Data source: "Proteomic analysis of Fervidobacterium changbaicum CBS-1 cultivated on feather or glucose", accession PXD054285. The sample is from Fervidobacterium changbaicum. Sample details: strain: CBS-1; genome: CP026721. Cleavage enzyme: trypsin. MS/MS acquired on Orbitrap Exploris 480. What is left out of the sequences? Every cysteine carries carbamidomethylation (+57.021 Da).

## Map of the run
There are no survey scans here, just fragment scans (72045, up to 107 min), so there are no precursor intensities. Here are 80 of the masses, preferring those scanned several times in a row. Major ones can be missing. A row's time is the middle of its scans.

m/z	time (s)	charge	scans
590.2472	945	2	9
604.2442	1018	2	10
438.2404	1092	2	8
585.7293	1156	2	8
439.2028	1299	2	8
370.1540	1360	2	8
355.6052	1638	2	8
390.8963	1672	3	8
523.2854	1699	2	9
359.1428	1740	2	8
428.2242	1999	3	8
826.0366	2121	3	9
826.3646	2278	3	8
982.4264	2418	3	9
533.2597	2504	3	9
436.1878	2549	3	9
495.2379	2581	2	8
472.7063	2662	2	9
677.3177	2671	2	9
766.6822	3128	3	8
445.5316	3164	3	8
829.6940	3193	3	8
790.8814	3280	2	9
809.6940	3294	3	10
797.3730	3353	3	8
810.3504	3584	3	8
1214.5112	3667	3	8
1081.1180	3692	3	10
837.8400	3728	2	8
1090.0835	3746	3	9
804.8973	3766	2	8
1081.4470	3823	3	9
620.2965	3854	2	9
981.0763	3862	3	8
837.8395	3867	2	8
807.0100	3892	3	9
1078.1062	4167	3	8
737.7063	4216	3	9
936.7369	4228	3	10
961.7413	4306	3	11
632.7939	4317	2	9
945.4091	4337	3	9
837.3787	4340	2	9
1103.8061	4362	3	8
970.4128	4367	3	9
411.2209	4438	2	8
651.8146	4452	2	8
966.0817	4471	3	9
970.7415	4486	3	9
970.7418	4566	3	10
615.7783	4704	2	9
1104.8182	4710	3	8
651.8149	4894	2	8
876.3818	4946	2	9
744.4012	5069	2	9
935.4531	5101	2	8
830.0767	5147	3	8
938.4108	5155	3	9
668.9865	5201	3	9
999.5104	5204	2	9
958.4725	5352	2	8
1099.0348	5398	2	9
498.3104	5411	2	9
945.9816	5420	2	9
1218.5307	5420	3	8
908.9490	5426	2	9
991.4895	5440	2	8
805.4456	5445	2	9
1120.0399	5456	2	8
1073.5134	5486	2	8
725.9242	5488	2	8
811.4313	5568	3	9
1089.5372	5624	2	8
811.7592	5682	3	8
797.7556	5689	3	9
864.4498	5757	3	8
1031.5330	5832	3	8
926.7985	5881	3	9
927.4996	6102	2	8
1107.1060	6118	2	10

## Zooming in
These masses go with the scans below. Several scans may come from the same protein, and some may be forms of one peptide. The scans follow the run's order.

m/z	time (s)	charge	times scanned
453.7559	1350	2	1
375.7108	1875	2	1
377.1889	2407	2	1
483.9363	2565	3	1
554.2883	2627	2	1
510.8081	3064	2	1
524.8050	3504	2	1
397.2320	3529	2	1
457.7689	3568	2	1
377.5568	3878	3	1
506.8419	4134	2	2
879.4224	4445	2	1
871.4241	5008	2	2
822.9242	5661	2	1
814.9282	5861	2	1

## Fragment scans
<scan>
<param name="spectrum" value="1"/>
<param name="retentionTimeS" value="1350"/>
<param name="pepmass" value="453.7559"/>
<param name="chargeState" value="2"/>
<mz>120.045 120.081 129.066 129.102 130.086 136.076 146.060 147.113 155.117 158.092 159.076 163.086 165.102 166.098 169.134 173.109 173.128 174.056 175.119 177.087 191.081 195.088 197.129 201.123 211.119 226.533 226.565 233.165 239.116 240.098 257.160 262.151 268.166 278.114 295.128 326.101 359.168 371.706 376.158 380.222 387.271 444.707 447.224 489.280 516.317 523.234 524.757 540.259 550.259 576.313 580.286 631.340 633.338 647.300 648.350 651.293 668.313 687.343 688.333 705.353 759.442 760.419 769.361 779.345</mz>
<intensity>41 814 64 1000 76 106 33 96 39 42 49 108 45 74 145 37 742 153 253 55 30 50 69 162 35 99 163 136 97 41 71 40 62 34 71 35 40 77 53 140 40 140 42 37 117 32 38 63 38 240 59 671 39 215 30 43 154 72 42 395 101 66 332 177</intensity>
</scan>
Top hit: FKDEIVR
Posterior probability: 98%
Source protein: PhoU family transcriptional regulator (CBS1_00785, A0ABX5QPU4)
Annotated peaks:
120.081,imm. F
158.092,y1-NH3
175.119,y1
257.160,y2-NH3
371.706,y6-NH3^2+
380.222,y6^2+
387.271,y3
516.317,y4
631.340,y5
759.442,y6

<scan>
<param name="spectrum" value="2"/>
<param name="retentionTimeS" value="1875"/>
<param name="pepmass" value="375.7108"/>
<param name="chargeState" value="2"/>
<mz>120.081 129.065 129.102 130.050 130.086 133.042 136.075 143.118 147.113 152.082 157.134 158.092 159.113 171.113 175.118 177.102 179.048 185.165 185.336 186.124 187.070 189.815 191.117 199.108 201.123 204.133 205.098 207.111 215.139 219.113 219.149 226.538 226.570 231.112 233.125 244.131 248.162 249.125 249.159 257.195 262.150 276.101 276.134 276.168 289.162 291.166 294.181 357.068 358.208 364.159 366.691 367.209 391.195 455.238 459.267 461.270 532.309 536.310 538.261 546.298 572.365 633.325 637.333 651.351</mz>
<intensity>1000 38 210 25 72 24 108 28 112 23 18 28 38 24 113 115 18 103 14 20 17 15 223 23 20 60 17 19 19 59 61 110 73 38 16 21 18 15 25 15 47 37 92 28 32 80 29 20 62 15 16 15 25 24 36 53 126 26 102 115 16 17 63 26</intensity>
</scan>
Top hit: AFAGLSGK
Posterior probability: 98%
Source protein: FecR protein domain-containing protein (CBS1_08045, A0ABX5QU60)
Annotated peaks:
120.081,imm. F
129.065,int AG
129.102,y1-H2O
130.086,y1-NH3
143.118,int GL-CO
147.113,y1
171.113,int GL
186.124,y2-H2O
191.117,a2
201.123,int LS
204.133,y2
219.113,b2
276.134,int FAG
291.166,y3
461.270,y5
532.309,y6

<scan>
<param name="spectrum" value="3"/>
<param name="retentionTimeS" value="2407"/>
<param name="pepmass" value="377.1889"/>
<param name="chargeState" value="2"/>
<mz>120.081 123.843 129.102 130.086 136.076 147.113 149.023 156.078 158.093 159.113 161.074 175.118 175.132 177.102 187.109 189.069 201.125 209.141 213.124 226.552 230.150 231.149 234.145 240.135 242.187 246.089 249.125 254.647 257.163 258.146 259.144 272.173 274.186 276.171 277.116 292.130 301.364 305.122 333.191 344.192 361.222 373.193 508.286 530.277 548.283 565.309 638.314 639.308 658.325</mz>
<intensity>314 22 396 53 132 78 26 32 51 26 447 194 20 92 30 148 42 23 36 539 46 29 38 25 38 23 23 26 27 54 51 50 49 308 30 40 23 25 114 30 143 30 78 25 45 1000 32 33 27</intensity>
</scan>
Top hit: GMGFSVR
Posterior probability: 98%
Source protein: FecR protein domain-containing protein (CBS1_08045, A0ABX5QU60)
Annotated peaks:
120.081,imm. F
158.093,y1-NH3
159.113,int SV-CO
161.074,a2
175.118,y1
187.109,int SV
189.069,b2
246.089,b3
254.647,y4^2+
257.163,y2-NH3
274.186,y2
292.130,int GFS
344.192,y3-NH3
361.222,y3
508.286,y4
548.283,y5-NH3
565.309,y5

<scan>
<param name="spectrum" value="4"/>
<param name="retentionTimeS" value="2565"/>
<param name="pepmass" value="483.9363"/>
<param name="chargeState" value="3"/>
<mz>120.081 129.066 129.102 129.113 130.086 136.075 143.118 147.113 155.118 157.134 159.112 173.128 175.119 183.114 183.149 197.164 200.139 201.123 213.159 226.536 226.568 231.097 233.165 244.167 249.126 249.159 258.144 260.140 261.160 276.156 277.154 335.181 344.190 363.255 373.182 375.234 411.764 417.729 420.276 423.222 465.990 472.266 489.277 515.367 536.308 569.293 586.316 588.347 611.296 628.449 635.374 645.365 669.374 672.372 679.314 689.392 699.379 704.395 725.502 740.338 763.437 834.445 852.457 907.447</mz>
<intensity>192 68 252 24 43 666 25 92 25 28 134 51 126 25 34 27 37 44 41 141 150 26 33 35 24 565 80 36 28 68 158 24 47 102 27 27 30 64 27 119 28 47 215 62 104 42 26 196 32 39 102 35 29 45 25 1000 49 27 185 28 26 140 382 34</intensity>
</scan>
Top hit: KITENTQVLFEK
Posterior probability: 99%
Source protein: FecR protein domain-containing protein (CBS1_08045, A0ABX5QU60)
Annotated peaks:
120.081,imm. F
129.102,y1-H2O
130.086,y1-NH3
147.113,y1
258.144,y2-H2O
260.140,y4-NH3^2+
276.156,y2
335.181,b6-H2O^2+
344.190,b6^2+
423.222,y3
536.308,y4
569.293,b5-NH3
586.316,b5
635.374,y5
763.437,y6

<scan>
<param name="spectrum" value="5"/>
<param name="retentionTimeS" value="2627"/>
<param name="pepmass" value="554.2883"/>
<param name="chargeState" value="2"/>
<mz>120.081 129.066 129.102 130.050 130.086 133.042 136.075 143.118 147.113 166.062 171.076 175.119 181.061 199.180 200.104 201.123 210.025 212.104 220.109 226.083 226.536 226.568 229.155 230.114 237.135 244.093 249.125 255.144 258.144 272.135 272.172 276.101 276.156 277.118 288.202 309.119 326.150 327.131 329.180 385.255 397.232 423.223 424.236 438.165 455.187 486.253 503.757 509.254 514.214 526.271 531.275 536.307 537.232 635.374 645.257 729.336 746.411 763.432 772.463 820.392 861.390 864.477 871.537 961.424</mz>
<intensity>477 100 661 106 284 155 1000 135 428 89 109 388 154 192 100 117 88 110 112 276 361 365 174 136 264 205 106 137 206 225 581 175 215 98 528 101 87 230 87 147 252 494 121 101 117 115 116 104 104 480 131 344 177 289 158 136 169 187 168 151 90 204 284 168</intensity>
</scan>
Relative to scan 4, this peptide measures about 342.23 Da lighter. Recurring here: that scan's y1, y2, y3, y4, y5 and y6. Moved by the same mass: scan 4's b5 to 244.093 (b2 here).
Top hit: ENTQVLFEK
Posterior probability: 99%
Source protein: FecR protein domain-containing protein (CBS1_08045, A0ABX5QU60)
Annotated peaks:
120.081,imm. F
129.102,y1-H2O
130.086,y1-NH3
147.113,y1
226.083,b2-H2O
244.093,b2
258.144,y2-H2O
276.156,y2
327.131,b3-H2O
329.180,int TQV
423.223,y3
424.236,y7-NH3^2+
455.187,b4-H2O
536.307,y4
635.374,y5
746.411,y6-NH3
763.432,y6
864.477,y7

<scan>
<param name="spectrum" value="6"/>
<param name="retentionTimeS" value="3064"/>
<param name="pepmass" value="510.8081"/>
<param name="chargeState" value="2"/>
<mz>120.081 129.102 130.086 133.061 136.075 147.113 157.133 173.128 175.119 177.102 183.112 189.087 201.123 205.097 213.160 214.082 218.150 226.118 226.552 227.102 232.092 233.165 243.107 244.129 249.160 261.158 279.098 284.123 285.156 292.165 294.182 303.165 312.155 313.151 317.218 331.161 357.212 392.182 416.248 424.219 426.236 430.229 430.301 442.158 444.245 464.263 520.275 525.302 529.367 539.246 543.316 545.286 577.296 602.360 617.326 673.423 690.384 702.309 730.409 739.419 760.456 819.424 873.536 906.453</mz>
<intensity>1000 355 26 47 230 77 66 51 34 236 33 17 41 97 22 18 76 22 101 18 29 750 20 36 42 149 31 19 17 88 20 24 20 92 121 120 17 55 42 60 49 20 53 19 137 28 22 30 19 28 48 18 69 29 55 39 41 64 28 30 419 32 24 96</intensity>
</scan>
Top hit: FISGSVIVAK
Posterior probability: 99%
Source protein: PhoU family transcriptional regulator (CBS1_00785, A0ABX5QPU4)
Annotated peaks:
120.081,imm. F
129.102,y1-H2O
130.086,y1-NH3
147.113,y1
201.123,y2-NH3
213.160,int VI
214.082,int SGS-H2O
218.150,y2
226.118,int GSV-H2O
232.092,int SGS
233.165,a2
244.129,int GSV
261.158,b2
317.218,y3
331.161,int SGSV
357.212,int GSVI
430.301,y4
529.367,y5
673.423,y7
760.456,y8
873.536,y9
Probable second peptide in the scan: ISELGPEFK (2+, m/z 510.27): y2 294.182, y4 520.275, y5 577.296, y6 690.384, y7 819.424, y8 906.453

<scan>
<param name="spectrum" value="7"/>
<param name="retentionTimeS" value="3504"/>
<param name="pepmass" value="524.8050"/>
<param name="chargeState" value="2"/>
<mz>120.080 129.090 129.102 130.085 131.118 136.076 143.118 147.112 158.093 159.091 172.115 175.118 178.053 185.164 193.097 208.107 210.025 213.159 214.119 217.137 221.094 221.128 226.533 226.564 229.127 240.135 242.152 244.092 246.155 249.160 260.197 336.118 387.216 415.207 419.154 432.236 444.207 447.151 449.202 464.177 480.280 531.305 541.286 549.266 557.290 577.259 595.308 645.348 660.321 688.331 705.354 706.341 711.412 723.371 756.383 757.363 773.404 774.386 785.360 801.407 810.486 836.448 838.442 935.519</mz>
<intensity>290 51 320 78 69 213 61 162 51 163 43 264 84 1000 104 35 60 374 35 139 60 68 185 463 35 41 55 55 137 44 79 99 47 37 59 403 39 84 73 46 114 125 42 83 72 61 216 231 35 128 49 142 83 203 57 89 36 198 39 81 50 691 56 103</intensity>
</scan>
Top hit: LVLQDGYLK
Posterior probability: 99%
Source protein: Anti-sigma factor antagonist (CBS1_00105, A0ABX5QUK7)
Annotated peaks:
129.102,y1-H2O
130.085,y1-NH3
136.076,imm. Y
147.112,y1
185.164,a2
213.159,b2
260.197,y2
336.118,int DGY
449.202,int DGYL
464.177,int QDGY
480.280,y4
595.308,y5
705.354,y6-H2O
706.341,y6-NH3
723.371,y6
836.448,y7
935.519,y8
Probable second peptide in the scan: MLKEEGIENVWAR (3+, m/z 525.60): y1 175.118, y2 246.155, y3 432.236, y4 531.305, y5 645.348, b6 688.331, y6 774.386

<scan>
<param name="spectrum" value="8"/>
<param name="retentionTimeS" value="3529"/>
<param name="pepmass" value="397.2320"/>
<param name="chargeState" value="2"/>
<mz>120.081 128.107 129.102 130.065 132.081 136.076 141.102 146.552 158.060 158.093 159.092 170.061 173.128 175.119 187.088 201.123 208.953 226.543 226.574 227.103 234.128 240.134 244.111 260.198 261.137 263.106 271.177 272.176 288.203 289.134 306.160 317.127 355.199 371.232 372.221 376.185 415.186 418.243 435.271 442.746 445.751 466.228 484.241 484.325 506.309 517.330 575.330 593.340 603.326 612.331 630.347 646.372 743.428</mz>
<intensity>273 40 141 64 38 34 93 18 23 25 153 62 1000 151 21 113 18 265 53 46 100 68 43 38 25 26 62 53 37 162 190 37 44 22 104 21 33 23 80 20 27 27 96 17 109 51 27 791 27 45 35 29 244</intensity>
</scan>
Top hit: SLSAFLR
Posterior probability: 99%
Source protein: FecR protein domain-containing protein (CBS1_08045, A0ABX5QU60)
Annotated peaks:
120.081,imm. F
158.093,y1-NH3
173.128,a2
175.119,y1
201.123,b2
271.177,y2-NH3
288.203,y2
418.243,y3-NH3
435.271,y3
506.309,y4
575.330,y5-H2O
593.340,y5

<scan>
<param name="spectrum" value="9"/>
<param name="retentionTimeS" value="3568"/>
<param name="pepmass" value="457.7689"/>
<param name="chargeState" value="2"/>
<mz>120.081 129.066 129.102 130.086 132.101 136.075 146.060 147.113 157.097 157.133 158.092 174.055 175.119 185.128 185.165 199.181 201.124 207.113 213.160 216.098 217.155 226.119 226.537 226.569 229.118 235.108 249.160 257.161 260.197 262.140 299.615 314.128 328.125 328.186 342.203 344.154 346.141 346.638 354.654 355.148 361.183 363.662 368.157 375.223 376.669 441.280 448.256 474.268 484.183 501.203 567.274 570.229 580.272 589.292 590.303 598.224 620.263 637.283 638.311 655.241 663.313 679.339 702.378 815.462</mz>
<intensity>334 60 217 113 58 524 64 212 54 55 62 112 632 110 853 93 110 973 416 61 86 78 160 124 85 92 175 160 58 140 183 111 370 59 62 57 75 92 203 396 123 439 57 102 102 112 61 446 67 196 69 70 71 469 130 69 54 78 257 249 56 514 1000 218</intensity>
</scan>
Top hit: VLLDIADR
Posterior probability: 90%
Close rivals: VLIDIADR [10%]
I/L variants: identical fragment masses.
Source protein: PhoU family transcriptional regulator (CBS1_00785, A0ABX5QPU4)
Annotated peaks (first sequence):
158.092,y1-NH3
175.119,y1
185.165,a2
213.160,b2
342.203,int LLD
344.154,y3-NH3
361.183,y3
474.268,y4
589.292,y5
702.378,y6
815.462,y7

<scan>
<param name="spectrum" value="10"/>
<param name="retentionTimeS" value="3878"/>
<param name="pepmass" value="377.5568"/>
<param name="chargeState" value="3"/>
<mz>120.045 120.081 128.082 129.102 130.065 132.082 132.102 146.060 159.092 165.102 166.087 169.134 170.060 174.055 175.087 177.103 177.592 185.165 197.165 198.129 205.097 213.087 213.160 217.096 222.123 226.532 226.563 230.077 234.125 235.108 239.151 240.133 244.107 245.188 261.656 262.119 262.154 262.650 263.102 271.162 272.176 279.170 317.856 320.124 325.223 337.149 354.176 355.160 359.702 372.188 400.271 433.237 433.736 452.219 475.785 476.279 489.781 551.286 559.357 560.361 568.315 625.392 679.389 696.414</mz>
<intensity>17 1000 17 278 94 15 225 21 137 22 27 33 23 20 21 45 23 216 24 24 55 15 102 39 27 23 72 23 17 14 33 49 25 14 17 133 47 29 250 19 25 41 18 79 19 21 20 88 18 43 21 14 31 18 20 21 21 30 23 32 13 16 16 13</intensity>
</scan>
Top hit: no confident match

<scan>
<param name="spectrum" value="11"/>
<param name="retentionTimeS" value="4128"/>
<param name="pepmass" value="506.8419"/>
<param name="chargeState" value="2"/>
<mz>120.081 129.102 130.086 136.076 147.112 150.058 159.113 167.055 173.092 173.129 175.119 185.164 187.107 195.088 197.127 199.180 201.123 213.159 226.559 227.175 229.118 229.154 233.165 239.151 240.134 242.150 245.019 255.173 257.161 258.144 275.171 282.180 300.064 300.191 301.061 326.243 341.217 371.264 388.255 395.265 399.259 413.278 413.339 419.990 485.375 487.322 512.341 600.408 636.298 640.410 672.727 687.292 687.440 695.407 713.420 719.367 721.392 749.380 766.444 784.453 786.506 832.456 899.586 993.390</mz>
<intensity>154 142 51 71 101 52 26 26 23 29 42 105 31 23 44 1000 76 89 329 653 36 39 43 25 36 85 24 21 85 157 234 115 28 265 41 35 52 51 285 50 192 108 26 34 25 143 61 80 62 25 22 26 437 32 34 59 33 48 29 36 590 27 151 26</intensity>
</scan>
Top hit: ILVSIVIQK
Posterior probability: 99%
Source protein: FecR protein domain-containing protein (CBS1_08045, A0ABX5QU60)
Annotated peaks:
129.102,y1-H2O
130.086,y1-NH3
147.112,y1
159.113,int VS-CO
173.129,int SI-CO
185.164,int LV-CO
187.107,int VS
199.180,a2
201.123,int SI
213.159,int LV
227.175,b2
242.150,int IQ
257.161,y2-H2O
258.144,y2-NH3
275.171,y2
282.180,int LVS-H2O
300.191,int LVS
326.243,b3
341.217,int VIQ
388.255,y3
395.265,b4-H2O
399.259,int VSIV
413.278,b4
487.322,y4
600.408,y5
687.440,y6
786.506,y7
899.586,y8

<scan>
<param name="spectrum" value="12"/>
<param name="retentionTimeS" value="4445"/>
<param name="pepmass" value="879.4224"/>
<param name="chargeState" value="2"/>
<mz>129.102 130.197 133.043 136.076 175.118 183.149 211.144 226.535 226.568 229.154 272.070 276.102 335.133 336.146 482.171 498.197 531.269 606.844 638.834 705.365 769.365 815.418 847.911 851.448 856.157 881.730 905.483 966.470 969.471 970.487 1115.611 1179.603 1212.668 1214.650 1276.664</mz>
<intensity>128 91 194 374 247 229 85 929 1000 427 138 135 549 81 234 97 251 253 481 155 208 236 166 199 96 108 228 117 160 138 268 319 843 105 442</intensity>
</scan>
Top hit: YGNM[+15.9949]PPISLGM[+15.9949]GFSVR
Posterior probability: 90%
Source protein: FecR protein domain-containing protein (CBS1_08045, A0ABX5QU60)
Annotated peaks:
136.076,imm. Y
175.118,y1
335.133,b3
482.171,b4
638.834,y12^2+
705.365,y7-CH4SO
769.365,y7
905.483,y9-CH4SO
969.471,y9
1115.611,y11-CH4SO
1179.603,y11
1212.668,y12-CH4SO
1276.664,y12

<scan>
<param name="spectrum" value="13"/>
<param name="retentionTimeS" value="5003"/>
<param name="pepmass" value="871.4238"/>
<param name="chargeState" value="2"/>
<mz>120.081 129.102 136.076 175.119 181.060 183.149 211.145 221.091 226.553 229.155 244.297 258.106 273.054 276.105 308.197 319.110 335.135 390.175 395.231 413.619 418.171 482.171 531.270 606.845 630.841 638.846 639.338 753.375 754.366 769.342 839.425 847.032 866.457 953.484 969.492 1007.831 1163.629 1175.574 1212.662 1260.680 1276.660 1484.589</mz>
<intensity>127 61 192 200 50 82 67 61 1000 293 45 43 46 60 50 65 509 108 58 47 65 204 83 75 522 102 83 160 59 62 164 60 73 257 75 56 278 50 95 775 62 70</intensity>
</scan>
Compared with scan 12, this peptide measures about 16.00 Da lighter. Shared peaks include scan 12's b3, b4 and y1. Moved by the same mass, divided by the ion's charge: scan 12's y7 to 753.375, y9 to 953.484, y11 to 1163.629, y12 to 1260.680, y12^2+ to 630.841.
Top hit: YGNM[+15.9949]PPISLGMGFSVR
Posterior probability: 99%
Source protein: FecR protein domain-containing protein (CBS1_08045, A0ABX5QU60)
Annotated peaks:
120.081,imm. F
136.076,imm. Y
175.119,y1
183.149,int PI-CO
211.145,int PI
221.091,b2
308.197,int PPI
319.110,int GNM[+15.9949]
335.135,b3
395.231,int PPIS
418.171,b4-CH4SO
482.171,b4
630.841,y12^2+
753.375,y7
839.425,parent-CH4SO^2+
866.457,y8
953.484,y9
1163.629,y11
1260.680,y12

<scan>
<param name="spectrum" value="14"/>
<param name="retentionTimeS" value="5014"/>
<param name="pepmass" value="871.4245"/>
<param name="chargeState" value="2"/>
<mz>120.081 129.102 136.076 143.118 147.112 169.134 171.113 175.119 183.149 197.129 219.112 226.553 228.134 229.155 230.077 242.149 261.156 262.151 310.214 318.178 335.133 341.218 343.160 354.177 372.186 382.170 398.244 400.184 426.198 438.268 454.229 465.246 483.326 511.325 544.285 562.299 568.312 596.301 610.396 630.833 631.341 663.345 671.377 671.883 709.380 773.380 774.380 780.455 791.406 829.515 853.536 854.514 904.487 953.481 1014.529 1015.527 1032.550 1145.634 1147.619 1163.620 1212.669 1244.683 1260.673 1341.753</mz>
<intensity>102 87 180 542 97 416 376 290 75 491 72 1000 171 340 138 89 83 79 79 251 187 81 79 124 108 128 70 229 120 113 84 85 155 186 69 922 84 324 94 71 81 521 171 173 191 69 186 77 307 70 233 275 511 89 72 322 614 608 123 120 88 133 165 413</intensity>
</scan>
Same precursor as scan 13 and at about the same time. Recurring here: scan 13's b3, y1, y9, y11, y12 and y12^2+.
Top hit: YGNM[+15.9949]PPISLGMGFSVR
Posterior probability: 90%
Source protein: FecR protein domain-containing protein (CBS1_08045, A0ABX5QU60)
Annotated peaks:
120.081,imm. F
136.076,imm. Y
175.119,y1
335.133,b3
630.833,y12^2+
953.481,y9
1163.620,y11
1260.673,y12
Probable second peptide in the scan: GLGGDPVIQLQTPFGGGK (2+, m/z 870.97): y1 147.112, b2 171.113, b3 228.134, y3 261.156, y4 318.178, b5 400.184, y5 465.246, y6 562.299, b7 596.301, y7 663.345, b8 709.380, y8 791.406, y9 904.487, y13 1341.753

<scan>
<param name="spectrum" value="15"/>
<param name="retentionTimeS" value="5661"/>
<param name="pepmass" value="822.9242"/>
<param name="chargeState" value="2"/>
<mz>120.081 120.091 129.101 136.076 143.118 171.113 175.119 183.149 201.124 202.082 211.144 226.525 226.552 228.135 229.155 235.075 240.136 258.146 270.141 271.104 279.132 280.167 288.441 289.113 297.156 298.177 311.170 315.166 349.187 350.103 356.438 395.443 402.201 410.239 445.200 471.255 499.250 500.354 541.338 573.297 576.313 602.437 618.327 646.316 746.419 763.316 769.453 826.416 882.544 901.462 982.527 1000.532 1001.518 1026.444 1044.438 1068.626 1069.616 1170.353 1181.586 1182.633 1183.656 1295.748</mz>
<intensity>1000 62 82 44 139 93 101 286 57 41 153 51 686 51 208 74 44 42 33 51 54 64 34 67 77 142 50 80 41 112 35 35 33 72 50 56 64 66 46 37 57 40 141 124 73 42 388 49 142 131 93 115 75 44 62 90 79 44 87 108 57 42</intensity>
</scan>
Top hit: M[+15.9949]SDLNWLPGDIVIR
Posterior probability: 99%
Source protein: DUF2905 domain-containing protein (CBS1_09180, A0ABX5QTW6)
Annotated peaks:
175.119,y1
235.075,b2
350.103,b3
500.354,y4
763.316,b6
769.453,y7
882.544,y8
1068.626,y9
1295.748,y11

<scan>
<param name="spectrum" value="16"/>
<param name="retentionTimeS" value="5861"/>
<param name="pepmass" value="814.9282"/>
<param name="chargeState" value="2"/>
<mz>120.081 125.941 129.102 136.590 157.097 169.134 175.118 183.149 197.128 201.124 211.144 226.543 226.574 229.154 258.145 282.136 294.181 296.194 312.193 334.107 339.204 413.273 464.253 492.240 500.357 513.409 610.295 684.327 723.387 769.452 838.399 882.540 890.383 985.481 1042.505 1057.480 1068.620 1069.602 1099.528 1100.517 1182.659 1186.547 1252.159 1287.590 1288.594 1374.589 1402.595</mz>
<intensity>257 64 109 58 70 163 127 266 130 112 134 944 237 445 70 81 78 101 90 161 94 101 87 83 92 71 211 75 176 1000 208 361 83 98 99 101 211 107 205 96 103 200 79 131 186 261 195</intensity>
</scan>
Compared with scan 15, the neutral mass is about 15.99 Da lighter. The peaks in common include scan 15's y1, y4, y7, y8 and y9. Moved by the same mass: scan 15's b3 to 334.107.
Top hit: MSDLNWLPGDIVIR
Posterior probability: 99%
Source protein: DUF2905 domain-containing protein (CBS1_09180, A0ABX5QTW6)
Annotated peaks:
175.118,y1
334.107,b3
500.357,y4
769.452,y7
882.540,y8
1068.620,y9
1182.659,y10

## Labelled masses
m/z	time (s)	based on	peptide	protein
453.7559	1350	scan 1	FKDEIVR	PhoU family transcriptional regulator (A0ABX5QPU4)
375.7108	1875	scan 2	AFAGLSGK	FecR protein domain-containing protein (A0ABX5QU60)
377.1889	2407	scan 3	GMGFSVR	FecR protein domain-containing protein (A0ABX5QU60)
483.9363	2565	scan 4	KITENTQVLFEK	FecR protein domain-containing protein (A0ABX5QU60)
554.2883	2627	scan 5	ENTQVLFEK	FecR protein domain-containing protein (A0ABX5QU60)
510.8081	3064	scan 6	FISGSVIVAK	PhoU family transcriptional regulator (A0ABX5QPU4)
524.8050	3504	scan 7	LVLQDGYLK	Anti-sigma factor antagonist (A0ABX5QUK7)
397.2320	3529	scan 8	SLSAFLR	FecR protein domain-containing protein (A0ABX5QU60)
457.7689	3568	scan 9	VLLDIADR	PhoU family transcriptional regulator (A0ABX5QPU4)
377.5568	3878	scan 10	not assigned	-
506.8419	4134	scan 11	ILVSIVIQK	FecR protein domain-containing protein (A0ABX5QU60)
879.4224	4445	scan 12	YGNM[+15.9949]PPISLGM[+15.9949]GFSVR	FecR protein domain-containing protein (A0ABX5QU60)
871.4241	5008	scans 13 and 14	YGNM[+15.9949]PPISLGMGFSVR	FecR protein domain-containing protein (A0ABX5QU60)
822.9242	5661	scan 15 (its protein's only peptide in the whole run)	M[+15.9949]SDLNWLPGDIVIR	DUF2905 domain-containing protein (A0ABX5QTW6) (rests on one peptide)
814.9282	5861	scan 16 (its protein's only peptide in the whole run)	MSDLNWLPGDIVIR	DUF2905 domain-containing protein (A0ABX5QTW6) (rests on one peptide)

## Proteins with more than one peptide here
- Scans 1, 6 and 9: 3 peptides of PhoU family transcriptional regulator (CBS1_00785, A0ABX5QPU4). These scans cover residues 82-99 and 165-171 of its 238 residues.
- Scans 2, 3, 4, 5, 8, 11, 12, 13 and 14: 7 peptides of FecR protein domain-containing protein (CBS1_08045, A0ABX5QU60). These scans cover residues 187-198, 207-215, 430-445, 531-537 and 565-572 of its 725 residues.